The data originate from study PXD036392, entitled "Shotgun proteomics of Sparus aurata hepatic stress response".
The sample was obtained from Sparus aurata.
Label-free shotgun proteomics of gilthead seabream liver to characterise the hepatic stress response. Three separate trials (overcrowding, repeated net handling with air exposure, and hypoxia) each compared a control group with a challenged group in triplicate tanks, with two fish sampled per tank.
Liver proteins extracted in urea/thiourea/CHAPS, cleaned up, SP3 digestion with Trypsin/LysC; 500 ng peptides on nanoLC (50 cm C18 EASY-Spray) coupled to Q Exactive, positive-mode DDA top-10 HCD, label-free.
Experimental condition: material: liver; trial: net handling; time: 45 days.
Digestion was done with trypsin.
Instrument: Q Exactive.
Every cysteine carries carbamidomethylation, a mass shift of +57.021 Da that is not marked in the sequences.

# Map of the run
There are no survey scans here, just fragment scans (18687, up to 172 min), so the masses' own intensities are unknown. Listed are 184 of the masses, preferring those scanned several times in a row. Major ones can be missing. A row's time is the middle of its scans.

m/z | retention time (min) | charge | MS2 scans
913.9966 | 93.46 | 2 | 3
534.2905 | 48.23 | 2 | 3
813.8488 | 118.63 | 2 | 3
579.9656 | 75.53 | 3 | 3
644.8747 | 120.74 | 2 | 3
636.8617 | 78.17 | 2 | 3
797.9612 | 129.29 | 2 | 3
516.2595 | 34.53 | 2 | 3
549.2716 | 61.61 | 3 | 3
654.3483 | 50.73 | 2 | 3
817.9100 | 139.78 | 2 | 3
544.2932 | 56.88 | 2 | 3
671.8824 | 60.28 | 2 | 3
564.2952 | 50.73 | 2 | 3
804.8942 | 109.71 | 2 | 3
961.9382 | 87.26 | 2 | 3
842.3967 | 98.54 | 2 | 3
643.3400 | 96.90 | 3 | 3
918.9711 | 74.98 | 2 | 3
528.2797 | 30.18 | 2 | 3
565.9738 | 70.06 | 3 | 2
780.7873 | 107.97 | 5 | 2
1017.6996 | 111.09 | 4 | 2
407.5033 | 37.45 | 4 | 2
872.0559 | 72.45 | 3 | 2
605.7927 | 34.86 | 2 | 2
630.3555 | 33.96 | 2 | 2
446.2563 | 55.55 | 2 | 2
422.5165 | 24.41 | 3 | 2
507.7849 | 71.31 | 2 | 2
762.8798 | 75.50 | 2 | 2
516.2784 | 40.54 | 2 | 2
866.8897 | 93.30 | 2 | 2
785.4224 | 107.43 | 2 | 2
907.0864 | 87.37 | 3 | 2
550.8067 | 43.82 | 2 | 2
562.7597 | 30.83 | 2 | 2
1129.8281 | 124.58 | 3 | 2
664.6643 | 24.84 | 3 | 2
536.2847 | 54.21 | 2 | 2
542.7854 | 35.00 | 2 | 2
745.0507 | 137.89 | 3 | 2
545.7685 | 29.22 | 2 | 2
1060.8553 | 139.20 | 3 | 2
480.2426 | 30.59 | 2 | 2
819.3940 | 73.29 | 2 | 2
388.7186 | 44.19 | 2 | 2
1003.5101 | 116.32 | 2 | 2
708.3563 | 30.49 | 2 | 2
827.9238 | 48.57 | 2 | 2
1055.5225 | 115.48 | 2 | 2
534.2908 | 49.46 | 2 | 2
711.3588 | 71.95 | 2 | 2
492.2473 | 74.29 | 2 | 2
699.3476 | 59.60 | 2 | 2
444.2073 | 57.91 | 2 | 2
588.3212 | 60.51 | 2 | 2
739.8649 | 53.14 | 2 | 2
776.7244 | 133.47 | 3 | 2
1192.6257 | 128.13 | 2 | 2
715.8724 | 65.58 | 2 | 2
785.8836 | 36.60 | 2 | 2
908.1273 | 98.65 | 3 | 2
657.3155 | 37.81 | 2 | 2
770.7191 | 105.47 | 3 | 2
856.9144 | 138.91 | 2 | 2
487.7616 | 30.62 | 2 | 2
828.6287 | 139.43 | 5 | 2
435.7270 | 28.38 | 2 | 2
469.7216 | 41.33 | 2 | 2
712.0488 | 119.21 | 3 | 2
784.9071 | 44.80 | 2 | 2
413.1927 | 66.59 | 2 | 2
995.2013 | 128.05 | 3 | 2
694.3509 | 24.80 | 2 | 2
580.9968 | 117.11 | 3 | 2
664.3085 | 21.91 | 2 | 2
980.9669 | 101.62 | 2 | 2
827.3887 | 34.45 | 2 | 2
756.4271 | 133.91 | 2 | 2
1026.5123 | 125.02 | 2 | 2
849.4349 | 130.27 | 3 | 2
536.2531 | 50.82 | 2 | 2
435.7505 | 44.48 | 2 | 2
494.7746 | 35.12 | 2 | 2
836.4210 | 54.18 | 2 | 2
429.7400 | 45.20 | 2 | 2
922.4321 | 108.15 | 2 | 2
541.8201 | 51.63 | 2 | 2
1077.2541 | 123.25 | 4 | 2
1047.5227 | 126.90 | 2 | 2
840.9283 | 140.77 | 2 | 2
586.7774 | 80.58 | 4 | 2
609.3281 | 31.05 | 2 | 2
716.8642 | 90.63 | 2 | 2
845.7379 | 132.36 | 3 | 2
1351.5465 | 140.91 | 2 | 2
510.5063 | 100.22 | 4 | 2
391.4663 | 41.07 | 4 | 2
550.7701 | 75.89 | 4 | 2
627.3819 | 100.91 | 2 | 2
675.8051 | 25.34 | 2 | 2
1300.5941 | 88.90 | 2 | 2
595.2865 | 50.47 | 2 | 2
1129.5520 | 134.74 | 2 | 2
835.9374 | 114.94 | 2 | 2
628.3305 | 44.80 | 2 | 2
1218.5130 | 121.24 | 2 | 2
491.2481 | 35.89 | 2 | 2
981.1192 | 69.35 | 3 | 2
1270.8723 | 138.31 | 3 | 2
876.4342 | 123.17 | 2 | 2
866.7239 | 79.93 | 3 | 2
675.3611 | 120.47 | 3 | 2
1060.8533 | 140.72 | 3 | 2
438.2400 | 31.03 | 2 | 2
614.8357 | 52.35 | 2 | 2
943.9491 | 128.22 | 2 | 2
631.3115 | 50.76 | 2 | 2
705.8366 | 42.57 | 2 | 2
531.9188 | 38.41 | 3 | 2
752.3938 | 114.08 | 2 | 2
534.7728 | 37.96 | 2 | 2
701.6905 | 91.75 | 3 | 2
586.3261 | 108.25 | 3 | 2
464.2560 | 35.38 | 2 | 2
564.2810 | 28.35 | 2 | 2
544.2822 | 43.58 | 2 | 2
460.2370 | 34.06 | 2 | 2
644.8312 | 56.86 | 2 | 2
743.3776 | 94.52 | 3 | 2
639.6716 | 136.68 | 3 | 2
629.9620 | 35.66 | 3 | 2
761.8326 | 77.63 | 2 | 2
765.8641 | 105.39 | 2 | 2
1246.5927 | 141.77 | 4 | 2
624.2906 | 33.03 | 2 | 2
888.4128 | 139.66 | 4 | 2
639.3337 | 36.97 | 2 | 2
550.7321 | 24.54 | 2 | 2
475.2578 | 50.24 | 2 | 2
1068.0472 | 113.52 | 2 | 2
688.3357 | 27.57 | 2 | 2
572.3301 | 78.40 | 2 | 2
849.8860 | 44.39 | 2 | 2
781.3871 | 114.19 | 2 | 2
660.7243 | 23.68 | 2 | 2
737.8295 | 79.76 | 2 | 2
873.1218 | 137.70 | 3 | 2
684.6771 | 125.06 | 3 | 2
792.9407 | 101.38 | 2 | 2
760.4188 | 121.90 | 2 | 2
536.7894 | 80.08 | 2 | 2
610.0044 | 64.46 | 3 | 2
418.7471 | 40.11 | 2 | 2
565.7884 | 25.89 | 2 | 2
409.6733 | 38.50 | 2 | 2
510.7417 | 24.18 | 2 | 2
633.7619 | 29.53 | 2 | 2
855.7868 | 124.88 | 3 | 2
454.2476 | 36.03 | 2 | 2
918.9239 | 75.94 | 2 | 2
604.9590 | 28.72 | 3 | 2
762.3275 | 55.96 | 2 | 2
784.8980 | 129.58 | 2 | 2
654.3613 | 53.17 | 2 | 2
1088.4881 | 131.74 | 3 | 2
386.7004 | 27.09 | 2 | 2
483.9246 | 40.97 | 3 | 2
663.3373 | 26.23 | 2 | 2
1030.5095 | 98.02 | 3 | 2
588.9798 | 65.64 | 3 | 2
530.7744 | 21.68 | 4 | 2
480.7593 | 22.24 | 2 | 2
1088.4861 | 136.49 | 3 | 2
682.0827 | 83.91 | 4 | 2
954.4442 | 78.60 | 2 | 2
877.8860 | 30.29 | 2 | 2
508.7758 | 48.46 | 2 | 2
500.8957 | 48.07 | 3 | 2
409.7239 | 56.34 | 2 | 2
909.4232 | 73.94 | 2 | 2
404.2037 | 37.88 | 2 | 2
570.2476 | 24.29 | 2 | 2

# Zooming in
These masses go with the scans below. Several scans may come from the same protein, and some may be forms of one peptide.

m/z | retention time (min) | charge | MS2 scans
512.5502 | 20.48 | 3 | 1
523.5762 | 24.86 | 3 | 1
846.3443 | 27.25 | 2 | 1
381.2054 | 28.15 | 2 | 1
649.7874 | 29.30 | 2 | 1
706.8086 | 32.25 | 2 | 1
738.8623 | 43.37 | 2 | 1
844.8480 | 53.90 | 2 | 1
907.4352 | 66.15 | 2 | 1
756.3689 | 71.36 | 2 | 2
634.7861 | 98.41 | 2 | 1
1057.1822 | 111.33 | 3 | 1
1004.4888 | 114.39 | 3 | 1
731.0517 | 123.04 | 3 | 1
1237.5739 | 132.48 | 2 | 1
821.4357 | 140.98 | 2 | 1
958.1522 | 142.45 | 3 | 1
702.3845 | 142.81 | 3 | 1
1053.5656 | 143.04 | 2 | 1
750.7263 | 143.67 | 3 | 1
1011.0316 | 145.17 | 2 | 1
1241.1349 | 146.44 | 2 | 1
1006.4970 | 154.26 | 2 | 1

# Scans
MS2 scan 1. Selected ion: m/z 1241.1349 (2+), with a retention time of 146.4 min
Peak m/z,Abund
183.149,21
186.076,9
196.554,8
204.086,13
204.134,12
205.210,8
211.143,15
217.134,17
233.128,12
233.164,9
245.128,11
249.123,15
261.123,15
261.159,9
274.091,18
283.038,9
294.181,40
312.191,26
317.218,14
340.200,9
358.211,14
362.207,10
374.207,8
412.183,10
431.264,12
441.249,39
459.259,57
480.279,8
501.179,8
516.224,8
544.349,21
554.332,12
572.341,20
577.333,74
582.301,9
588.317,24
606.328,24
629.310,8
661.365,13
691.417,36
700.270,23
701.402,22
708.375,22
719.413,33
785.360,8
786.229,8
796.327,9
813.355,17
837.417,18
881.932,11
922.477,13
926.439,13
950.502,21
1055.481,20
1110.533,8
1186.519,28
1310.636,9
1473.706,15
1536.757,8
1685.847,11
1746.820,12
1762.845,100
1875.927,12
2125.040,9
Fragment matches:
m/z 183.149: internal-PL-CO
m/z 204.134: y2
m/z 211.143: internal-PL
m/z 217.134: a2
m/z 233.128: internal-PY-CO
m/z 233.164: internal-FI-CO
m/z 245.128: b2
m/z 249.123: internal-TF
m/z 261.123: internal-PY
m/z 261.159: internal-FI
m/z 294.181: internal-PLT-H2O
m/z 312.191: internal-PLT
m/z 317.218: y3
m/z 340.200: b3-H2O
m/z 358.211: b3
m/z 362.207: internal-LTF
m/z 374.207: internal-PYI
m/z 412.183: internal-PEAN
m/z 431.264: a4
m/z 441.249: b4-H2O
m/z 459.259: b4
m/z 480.279: y4
m/z 516.224: internal-NCQI
m/z 572.341: internal-PLTFI
m/z 577.333: y5
m/z 588.317: b5-H2O
m/z 606.328: b5
m/z 691.417: a6
m/z 700.270: internal-PEANCQ
m/z 701.402: b6-H2O
m/z 708.375: y6
m/z 719.413: b6
m/z 837.417: y7
m/z 881.932: y15++
m/z 950.502: y8
m/z 1536.757: y13
m/z 1762.845: y15
m/z 1875.927: y16
Potential peptides: {"FPLTFIPEANCQILEMPYIGK": 0.99}

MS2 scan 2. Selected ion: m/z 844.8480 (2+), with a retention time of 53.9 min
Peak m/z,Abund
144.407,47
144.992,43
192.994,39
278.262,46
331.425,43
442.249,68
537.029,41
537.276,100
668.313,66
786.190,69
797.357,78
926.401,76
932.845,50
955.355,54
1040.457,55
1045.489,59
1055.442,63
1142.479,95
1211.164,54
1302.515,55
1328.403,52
Fragment matches:
m/z 537.276: y4
m/z 668.313: y5
m/z 797.357: y6
m/z 926.401: y7
m/z 1055.442: y8
m/z 1142.479: y9
m/z 1302.515: y10
Potential peptides: {"LSGECSEEEMQFSR": 0.99}

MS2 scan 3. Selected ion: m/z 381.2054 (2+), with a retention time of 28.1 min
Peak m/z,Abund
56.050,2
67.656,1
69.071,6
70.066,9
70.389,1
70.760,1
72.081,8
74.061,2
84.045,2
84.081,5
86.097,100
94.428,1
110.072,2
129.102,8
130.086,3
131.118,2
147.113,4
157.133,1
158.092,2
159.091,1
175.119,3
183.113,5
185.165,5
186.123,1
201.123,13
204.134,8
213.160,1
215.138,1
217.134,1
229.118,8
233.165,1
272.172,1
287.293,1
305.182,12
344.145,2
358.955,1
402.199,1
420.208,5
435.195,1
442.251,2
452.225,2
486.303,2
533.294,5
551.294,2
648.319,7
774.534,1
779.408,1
Fragment matches:
m/z 74.061: Imm-T
m/z 84.081: Imm-K-NH3
m/z 86.097: Imm-L/I
m/z 129.102: y1-H2O
m/z 130.086: y1-NH3
m/z 147.113: y1
m/z 186.123: y2-H2O
m/z 201.123: a2
m/z 204.134: y2
m/z 229.118: b2
m/z 305.182: y3
m/z 344.145: internal-DLD
m/z 402.199: y4-H2O
m/z 420.208: y4
m/z 533.294: y5
m/z 648.319: y6
Potential peptides: {"IDLDTGK": 0.90}

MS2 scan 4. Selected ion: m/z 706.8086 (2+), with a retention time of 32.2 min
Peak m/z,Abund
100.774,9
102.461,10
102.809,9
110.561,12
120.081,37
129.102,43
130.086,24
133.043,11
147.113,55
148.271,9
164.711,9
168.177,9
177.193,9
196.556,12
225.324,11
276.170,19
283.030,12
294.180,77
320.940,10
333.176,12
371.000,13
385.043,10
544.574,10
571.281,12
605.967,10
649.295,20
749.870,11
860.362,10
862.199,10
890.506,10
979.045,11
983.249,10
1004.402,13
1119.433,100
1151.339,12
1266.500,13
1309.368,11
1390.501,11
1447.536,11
Fragment matches:
m/z 120.081: Imm-F
m/z 129.102: y1-H2O
m/z 130.086: y1-NH3
m/z 133.043: Imm-C(cam)
m/z 147.113: y1
m/z 276.170: y2-H2O
m/z 294.180: y2
m/z 571.281: b5
m/z 649.295: y11++
m/z 1004.402: b9
m/z 1119.433: b10
m/z 1266.500: b11
Potential peptides: {"DALRDECSGDFK": 0.99}

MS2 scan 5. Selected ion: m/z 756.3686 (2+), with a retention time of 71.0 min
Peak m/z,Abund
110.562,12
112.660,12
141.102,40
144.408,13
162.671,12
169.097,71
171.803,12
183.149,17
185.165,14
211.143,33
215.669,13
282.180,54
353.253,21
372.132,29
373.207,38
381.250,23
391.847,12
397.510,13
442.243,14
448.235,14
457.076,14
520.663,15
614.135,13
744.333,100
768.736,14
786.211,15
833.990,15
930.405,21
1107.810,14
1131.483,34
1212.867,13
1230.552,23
Fragment matches:
m/z 141.102: a2
m/z 169.097: b2
m/z 183.149: internal-PL-CO
m/z 211.143: internal-PL
m/z 282.180: b3
m/z 353.253: a4
m/z 372.132: internal-PCN
m/z 373.207: y3
m/z 381.250: b4
m/z 744.333: y6
m/z 930.405: y7
m/z 1131.483: y9
m/z 1230.552: y10
Potential peptides: {"APLVNSWPCNPEK": 0.99}

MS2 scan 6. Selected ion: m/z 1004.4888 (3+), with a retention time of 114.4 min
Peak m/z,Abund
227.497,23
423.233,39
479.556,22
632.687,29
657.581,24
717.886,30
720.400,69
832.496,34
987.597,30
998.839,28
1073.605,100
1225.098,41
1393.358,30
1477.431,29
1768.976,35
Fragment matches:
m/z 423.233: y3
m/z 720.400: y6
m/z 1073.605: y9
m/z 1225.098: y22++
Potential peptides: {"YYVHGIASFVSGYGCNYPQKPTVFTR": 0.60}

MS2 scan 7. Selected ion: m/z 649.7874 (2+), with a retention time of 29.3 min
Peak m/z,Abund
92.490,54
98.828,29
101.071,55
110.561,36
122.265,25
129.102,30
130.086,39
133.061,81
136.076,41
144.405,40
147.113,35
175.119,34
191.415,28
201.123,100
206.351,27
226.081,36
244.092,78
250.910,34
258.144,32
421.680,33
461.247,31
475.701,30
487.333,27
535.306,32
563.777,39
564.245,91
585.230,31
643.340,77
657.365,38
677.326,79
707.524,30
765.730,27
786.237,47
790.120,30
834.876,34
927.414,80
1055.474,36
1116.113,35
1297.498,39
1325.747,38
Fragment matches:
m/z 101.071: Imm-Q
m/z 129.102: y1-H2O
m/z 130.086: y1-NH3
m/z 136.076: Imm-Y
m/z 147.113: y1
m/z 226.081: b2-H2O
m/z 244.092: b2
m/z 258.144: y2-H2O
m/z 564.245: y4
m/z 677.326: y5
m/z 927.414: y7
m/z 1055.474: y8
Potential peptides: {"DQQSYICQEK": 0.99}

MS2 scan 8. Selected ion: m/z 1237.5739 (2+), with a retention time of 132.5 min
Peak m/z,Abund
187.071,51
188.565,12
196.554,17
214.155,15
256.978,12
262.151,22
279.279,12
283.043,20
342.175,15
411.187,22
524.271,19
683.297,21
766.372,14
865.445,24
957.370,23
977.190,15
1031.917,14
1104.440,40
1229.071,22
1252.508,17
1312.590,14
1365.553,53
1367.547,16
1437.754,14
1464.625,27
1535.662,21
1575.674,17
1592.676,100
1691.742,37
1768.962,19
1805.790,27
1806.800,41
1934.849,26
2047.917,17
Fragment matches:
m/z 187.071: internal-GE
m/z 214.155: a2
m/z 262.151: y2
m/z 342.175: internal-QNV
m/z 411.187: b4-NH3
m/z 524.271: b5-NH3
m/z 683.297: y5
m/z 766.372: b7-NH3
m/z 865.445: b8-NH3
m/z 957.370: y7
m/z 1104.440: y8
m/z 1229.071: prec-NH3++
m/z 1365.553: y10
m/z 1464.625: y11
m/z 1535.662: y12
m/z 1592.676: y13
m/z 1691.742: y14
m/z 1805.790: y15
m/z 1806.800: y15 isotope
Potential peptides: {"QLGEIQNVGAVNFFCNYEESR": 0.99}

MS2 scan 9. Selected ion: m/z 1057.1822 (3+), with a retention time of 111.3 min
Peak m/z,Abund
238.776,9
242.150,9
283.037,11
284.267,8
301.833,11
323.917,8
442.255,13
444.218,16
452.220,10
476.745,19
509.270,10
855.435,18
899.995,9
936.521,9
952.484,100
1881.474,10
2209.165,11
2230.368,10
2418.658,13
Fragment matches:
m/z 444.218: y4
m/z 476.745: y10++
m/z 509.270: internal-PPSGAV
m/z 855.435: y9
m/z 952.484: y10
Potential peptides: {"GVVSQAMVMCASSPDKVEILDPPSGAVPGDR": 0.60}

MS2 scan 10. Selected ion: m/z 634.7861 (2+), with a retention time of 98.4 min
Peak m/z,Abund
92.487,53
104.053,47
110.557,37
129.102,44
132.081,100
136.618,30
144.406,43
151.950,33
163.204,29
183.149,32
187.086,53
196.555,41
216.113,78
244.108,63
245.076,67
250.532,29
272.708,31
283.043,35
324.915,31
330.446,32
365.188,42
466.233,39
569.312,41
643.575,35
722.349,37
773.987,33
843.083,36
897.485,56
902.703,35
Fragment matches:
m/z 104.053: Imm-M
m/z 129.102: y1-H2O
m/z 216.113: a2
m/z 244.108: b2
m/z 365.188: y3
m/z 466.233: y4
Potential peptides: {"GWDEAIMTMSK": 0.90}

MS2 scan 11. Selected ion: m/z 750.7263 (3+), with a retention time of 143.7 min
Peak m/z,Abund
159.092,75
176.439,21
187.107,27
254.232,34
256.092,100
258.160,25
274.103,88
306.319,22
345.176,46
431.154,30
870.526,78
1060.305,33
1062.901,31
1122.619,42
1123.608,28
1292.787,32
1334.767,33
Fragment matches:
m/z 159.092: Imm-W
m/z 256.092: b3-H2O
m/z 274.103: b3
m/z 431.154: internal-WED
m/z 870.526: y8
m/z 1122.619: y10
m/z 1334.767: y12
Potential peptides: {"ASDVWEDILVDHPTDLLALK": 0.60}

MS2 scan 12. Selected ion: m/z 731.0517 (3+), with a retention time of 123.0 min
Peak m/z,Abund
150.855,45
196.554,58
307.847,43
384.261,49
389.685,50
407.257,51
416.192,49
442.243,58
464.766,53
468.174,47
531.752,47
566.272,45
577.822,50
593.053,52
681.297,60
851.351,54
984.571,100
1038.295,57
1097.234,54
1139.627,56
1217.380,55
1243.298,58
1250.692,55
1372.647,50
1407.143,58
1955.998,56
Fragment matches:
m/z 389.685: b6++
m/z 531.752: b9-NH3++
m/z 566.272: b4
m/z 681.297: b5
m/z 984.571: y9
Potential peptides: {"DFRFDPSLTQPSVIVQDVK": 0.60}

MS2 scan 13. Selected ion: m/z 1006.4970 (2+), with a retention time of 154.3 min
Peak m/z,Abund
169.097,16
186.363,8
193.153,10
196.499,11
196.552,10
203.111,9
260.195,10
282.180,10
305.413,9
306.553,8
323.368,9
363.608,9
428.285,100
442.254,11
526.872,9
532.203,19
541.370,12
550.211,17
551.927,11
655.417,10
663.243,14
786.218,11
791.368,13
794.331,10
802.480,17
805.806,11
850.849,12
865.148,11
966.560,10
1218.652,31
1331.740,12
Fragment matches:
m/z 169.097: internal-PA
m/z 260.195: y2
m/z 282.180: internal-IPA
m/z 428.285: y4
m/z 532.203: b5-H2O
m/z 541.370: y5
m/z 550.211: b5
m/z 655.417: y6
m/z 663.243: b6-H2O
m/z 794.331: b7
m/z 802.480: y7
m/z 1218.652: y11
m/z 1331.740: y12
Potential peptides: {"DGFTEMLGDLMFNIPAIK": 0.90}

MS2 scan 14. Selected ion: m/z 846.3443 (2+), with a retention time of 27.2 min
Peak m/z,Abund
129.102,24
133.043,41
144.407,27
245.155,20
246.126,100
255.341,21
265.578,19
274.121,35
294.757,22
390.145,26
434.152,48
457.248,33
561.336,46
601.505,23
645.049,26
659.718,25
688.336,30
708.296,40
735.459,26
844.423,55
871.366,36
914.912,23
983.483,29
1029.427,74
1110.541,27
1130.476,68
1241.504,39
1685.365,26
Fragment matches:
m/z 129.102: y1-H2O
m/z 133.043: a1
m/z 246.126: a2
m/z 274.121: b2
m/z 390.145: internal-CQT
m/z 434.152: b3
m/z 708.296: y6
m/z 871.366: y7
m/z 1029.427: y9
m/z 1130.476: y10
m/z 1241.504: y11-NH3
Potential peptides: {"CLCQTGTYGTNCEK": 0.90}

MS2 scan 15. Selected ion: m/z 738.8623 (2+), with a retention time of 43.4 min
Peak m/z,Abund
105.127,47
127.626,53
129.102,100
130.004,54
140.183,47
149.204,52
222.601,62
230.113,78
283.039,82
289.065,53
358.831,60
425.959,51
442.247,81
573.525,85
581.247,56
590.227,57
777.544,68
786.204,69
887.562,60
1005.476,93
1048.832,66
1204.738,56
Fragment matches:
m/z 129.102: y1-H2O
m/z 230.113: b3
m/z 1005.476: y11
Potential peptides: {"TAGLEGDEAAAAVSSK": 0.60}

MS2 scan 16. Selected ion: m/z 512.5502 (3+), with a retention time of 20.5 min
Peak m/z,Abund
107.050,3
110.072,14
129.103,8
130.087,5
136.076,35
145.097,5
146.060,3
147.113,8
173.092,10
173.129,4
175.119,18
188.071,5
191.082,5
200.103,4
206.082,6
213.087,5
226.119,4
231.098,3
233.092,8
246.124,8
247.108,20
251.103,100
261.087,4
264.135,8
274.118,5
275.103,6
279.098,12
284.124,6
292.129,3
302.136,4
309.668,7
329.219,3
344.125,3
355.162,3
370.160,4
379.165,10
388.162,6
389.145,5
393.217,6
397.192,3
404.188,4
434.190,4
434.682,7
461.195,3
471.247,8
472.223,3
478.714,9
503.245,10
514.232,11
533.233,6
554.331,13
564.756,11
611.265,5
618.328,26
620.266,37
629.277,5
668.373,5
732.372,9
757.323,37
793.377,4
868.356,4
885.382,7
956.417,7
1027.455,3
Fragment matches:
m/z 110.072: Imm-H
m/z 136.076: Imm-Y
m/z 145.097: internal-TA-CO
m/z 173.092: internal-TA
m/z 175.119: y1
m/z 200.103: internal-AQ
m/z 213.087: internal-ET-H2O
m/z 231.098: internal-ET
m/z 251.103: a2
m/z 261.087: b2-H2O
m/z 279.098: b2
m/z 284.124: internal-ETA-H2O
m/z 302.136: internal-ETA
m/z 370.160: y6-H2O++
m/z 379.165: y6++
m/z 404.188: y3
m/z 434.190: y7-H2O++
m/z 434.682: y7-NH3++
m/z 478.714: y8++
m/z 514.232: y9++
m/z 533.233: y4
m/z 564.756: y10++
m/z 620.266: y5
m/z 629.277: y11++
m/z 757.323: y6
m/z 868.356: y7-NH3
m/z 885.382: y7
m/z 956.417: y8
m/z 1027.455: y9
Potential peptides: {"DYETAAQHSENDR": 0.99}

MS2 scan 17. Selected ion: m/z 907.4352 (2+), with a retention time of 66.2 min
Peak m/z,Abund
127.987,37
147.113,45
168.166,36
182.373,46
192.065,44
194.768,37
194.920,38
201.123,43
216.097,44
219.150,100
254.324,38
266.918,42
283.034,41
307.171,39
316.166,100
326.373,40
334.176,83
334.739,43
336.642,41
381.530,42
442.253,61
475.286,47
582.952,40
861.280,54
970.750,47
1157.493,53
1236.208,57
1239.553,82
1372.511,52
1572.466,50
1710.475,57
Fragment matches:
m/z 147.113: y1
m/z 219.150: a2
m/z 316.166: b3-H2O
m/z 334.176: b3
m/z 475.286: y4
m/z 1239.553: y11
Potential peptides: {"FVSLQSTDCTAESIQK": 0.90}

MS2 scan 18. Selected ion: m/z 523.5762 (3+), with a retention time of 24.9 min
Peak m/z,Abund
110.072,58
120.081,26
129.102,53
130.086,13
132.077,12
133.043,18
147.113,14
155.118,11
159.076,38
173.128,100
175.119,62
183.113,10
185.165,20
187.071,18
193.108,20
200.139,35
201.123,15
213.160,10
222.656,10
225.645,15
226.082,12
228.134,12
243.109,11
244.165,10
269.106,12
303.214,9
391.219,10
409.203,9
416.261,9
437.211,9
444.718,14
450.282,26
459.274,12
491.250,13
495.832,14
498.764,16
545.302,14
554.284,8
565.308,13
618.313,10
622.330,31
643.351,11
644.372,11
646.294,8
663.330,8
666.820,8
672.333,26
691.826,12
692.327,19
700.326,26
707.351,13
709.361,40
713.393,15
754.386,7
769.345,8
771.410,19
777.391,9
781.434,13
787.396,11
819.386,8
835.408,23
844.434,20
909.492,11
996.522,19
Fragment matches:
m/z 120.081: Imm-F
m/z 133.043: Imm-C(cam)
m/z 159.076: a2
m/z 175.119: y1
m/z 187.071: b2
m/z 225.645: y3++
m/z 303.214: y2
m/z 450.282: y3
m/z 565.308: y4
m/z 622.330: y5
m/z 672.333: a6
m/z 691.826: y11++
m/z 692.327: y11++ isotope
m/z 700.326: b6
m/z 709.361: y6
Potential peptides: {"DALRDECSGDFKR": 0.99}
Apparently also in the isolation window: SINQQSGAHVELQR, 3+, precursor 522.94. Ions: b2 201.123, y3 416.261, y4 545.302, y5 644.372, y6 781.434, y8 909.492, y9 996.522

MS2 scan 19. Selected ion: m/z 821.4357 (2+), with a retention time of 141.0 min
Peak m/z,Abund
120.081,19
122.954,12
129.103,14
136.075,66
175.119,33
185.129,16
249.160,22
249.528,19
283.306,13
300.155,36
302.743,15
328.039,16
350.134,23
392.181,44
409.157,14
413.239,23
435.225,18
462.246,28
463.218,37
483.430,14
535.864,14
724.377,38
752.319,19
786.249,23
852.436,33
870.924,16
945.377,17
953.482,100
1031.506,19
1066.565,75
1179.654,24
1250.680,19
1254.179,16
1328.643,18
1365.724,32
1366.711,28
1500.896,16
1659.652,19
Fragment matches:
m/z 136.075: Imm-Y
m/z 175.119: y1
m/z 185.129: internal-AL
m/z 249.160: a2
m/z 300.155: internal-DAL
m/z 350.134: internal-YDA
m/z 392.181: b3
m/z 413.239: internal-DALL
m/z 435.225: a4
m/z 462.246: y3
m/z 463.218: b4
m/z 724.377: y5
m/z 852.436: y6
m/z 953.482: y7
m/z 1066.565: y8
m/z 1179.654: y9
m/z 1250.680: y10
m/z 1365.724: y11
Potential peptides: {"LYDALLTQYVTWR": 0.99}

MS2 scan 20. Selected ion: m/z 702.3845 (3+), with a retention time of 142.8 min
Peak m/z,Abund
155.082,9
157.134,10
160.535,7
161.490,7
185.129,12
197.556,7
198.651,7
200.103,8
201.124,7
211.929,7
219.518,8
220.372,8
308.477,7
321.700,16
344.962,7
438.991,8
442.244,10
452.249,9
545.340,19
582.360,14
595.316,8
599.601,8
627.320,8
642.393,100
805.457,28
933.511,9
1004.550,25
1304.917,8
Fragment matches:
m/z 155.082: internal-PG
m/z 157.134: a2
m/z 185.129: b2
m/z 200.103: internal-QA
m/z 201.124: internal-LS
m/z 321.700: y6++
m/z 452.249: b5-NH3
m/z 545.340: y5
m/z 582.360: b6
m/z 642.393: y6
m/z 805.457: y7
m/z 933.511: y8
m/z 1004.550: y9
Potential peptides: {"ALLNGLYDLQAQYPGILSR": 0.90}

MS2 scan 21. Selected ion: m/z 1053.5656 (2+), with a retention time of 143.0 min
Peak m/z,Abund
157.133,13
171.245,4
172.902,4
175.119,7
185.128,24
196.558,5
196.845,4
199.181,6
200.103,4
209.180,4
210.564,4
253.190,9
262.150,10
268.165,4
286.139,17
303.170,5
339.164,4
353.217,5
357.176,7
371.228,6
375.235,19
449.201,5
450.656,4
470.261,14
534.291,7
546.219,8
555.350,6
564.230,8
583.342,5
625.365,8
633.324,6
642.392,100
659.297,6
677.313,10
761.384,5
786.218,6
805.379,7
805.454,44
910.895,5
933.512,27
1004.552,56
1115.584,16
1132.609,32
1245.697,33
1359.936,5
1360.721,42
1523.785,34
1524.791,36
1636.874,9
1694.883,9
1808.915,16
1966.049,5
Compared with scan 20, the neutral mass is about 0.98 Da heavier. The peaks in common include scan 20's b2, y6, y7, y8 and y9. Shifted by that mass: that scan's b6 to 583.342.
Fragment matches:
m/z 157.133: a2
m/z 175.119: y1
m/z 185.128: b2
m/z 200.103: internal-QA
m/z 262.150: y2
m/z 268.165: internal-PGI
m/z 286.139: internal-LN[Deamidated]G
m/z 357.176: internal-DLQ
m/z 371.228: internal-GILS
m/z 375.235: y3
m/z 449.201: internal-N[Deamidated]GLY
m/z 470.261: b5
m/z 555.350: a6
m/z 583.342: b6
m/z 625.365: y6-NH3
m/z 642.392: y6
m/z 805.454: y7
m/z 933.512: y8
m/z 1004.552: y9
m/z 1115.584: y10-NH3
m/z 1132.609: y10
m/z 1245.697: y11
m/z 1360.721: y12
m/z 1523.785: y13
m/z 1524.791: y13 isotope
m/z 1636.874: y14
m/z 1808.915: y16
Potential peptides: {"ALLN[Deamidated]GLYDLQAQYPGILSR": 0.90}

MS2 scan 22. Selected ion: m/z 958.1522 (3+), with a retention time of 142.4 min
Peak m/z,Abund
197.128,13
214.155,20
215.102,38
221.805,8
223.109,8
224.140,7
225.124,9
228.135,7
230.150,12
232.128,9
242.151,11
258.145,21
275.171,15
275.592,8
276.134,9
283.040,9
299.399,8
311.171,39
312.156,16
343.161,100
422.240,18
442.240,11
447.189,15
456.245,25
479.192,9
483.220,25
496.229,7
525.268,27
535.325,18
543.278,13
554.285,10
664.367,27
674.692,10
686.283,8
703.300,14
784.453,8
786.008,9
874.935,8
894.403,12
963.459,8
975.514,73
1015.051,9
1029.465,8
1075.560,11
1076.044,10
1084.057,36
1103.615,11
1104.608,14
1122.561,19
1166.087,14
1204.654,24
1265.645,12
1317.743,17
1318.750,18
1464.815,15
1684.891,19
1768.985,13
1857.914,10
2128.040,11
Fragment matches:
m/z 197.128: internal-PV
m/z 214.155: internal-QL-CO
m/z 215.102: b2
m/z 228.135: internal-VQ
m/z 230.150: internal-TK
m/z 242.151: internal-QL
m/z 258.145: y2-NH3
m/z 275.171: y2
m/z 276.134: internal-FQ
m/z 311.171: internal-PVN
m/z 312.156: internal-PVD
m/z 343.161: b3
m/z 422.240: y3
m/z 456.245: b4
m/z 483.220: internal-PVNGD
m/z 525.268: b5-H2O
m/z 535.325: y4
m/z 543.278: b5
m/z 554.285: internal-PVDEL
m/z 664.367: y5
m/z 975.514: y8
m/z 1084.057: y19++
m/z 1103.615: y9
m/z 1204.654: y10
m/z 1265.645: y22++
m/z 1317.743: y11
m/z 1318.750: y11 isotope
m/z 1464.815: y12
m/z 1684.891: y14
Potential peptides: {"DVQLSYPVNGDGYFLTKPVDELFQK": 0.99}

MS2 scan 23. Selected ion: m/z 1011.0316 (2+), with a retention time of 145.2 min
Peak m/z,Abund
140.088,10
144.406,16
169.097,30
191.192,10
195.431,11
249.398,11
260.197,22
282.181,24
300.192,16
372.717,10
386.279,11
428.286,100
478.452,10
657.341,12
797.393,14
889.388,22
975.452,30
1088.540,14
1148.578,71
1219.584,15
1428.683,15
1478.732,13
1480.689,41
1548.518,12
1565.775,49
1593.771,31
Fragment matches:
m/z 169.097: internal-PA
m/z 260.197: y2
m/z 282.181: internal-IPA
m/z 428.286: y4
m/z 797.393: b14++
m/z 975.452: b9
m/z 1088.540: b10
m/z 1219.584: b11
m/z 1480.689: b13
m/z 1565.775: a14
m/z 1593.771: b14
Potential peptides: {"DGFREVVGDLMFNIPAIK": 0.90}

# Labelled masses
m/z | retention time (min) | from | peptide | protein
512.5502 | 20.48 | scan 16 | DYETAAQHSENDR | dnajc3a
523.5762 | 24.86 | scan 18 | DALRDECSGDFKR | anxa13
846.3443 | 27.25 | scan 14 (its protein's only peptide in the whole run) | CLCQTGTYGTNCEK | Complement component 6, duplicate 2 (A0A671WTN8) (rests on one peptide)
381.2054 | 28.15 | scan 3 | IDLDTGK | RPS4Y2
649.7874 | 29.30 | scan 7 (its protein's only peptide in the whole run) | DQQSYICQEK | slc7a2 (rests on one peptide)
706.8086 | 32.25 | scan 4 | DALRDECSGDFK | anxa13
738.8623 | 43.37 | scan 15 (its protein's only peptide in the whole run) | TAGLEGDEAAAAVSSK (uncertain) | slc47a1, if the peptide is right (rests on one peptide)
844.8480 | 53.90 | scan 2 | LSGECSEEEMQFSR | Carboxylesterase type B domain-containing protein (A0A671U713)
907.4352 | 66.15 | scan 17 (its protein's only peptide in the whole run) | FVSLQSTDCTAESIQK | SNUPN (rests on one peptide)
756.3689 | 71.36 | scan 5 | APLVNSWPCNPEK | phosphoenolpyruvate carboxykinase (GTP) (A0A671VLK4)
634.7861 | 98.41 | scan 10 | GWDEAIMTMSK | FKBP3
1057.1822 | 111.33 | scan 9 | GVVSQAMVMCASSPDKVEILDPPSGAVPGDR (uncertain) | AIMP1, if the peptide is right
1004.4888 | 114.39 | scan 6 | YYVHGIASFVSGYGCNYPQKPTVFTR (uncertain) | CELA1, if the peptide is right
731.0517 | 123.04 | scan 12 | DFRFDPSLTQPSVIVQDVK (uncertain) | HDHD5, if the peptide is right
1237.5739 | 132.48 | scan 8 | QLGEIQNVGAVNFFCNYEESR | ABAT
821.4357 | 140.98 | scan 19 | LYDALLTQYVTWR | TTC38
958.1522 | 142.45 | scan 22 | DVQLSYPVNGDGYFLTKPVDELFQK | a variant or close relative of Carboxylesterase type B domain-containing protein (A0A671U713)
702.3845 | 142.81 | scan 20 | ALLNGLYDLQAQYPGILSR | ABAT
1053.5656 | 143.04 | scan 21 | ALLN[Deamidated]GLYDLQAQYPGILSR | ABAT
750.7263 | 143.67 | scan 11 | ASDVWEDILVDHPTDLLALK (uncertain) | TTC38, if the peptide is right
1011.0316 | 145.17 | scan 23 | DGFREVVGDLMFNIPAIK | a variant or close relative of Carboxylesterase type B domain-containing protein (A0A671U713)
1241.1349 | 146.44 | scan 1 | FPLTFIPEANCQILEMPYIGK | Leukocyte elastase inhibitor (A0A671Z3L5)
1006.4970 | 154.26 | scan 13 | DGFTEMLGDLMFNIPAIK | Carboxylesterase type B domain-containing protein (A0A671U713)

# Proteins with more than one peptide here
- Scans 2, 13, 22 and 23: 4 peptides of Carboxylesterase type B domain-containing protein (A0A671U713) or of its close relatives.
- Scans 4 and 18: 2 peptides of Annexin (anxa13, A0A671X5Q3). These scans cover residues 325-337 of its 344 residues.
- Scans 8, 20 and 21: 2 peptides of 4-aminobutyrate aminotransferase, mitochondrial (ABAT, A0A671UYV3). These scans cover residues 61-81 and 414-432 of its 512 residues.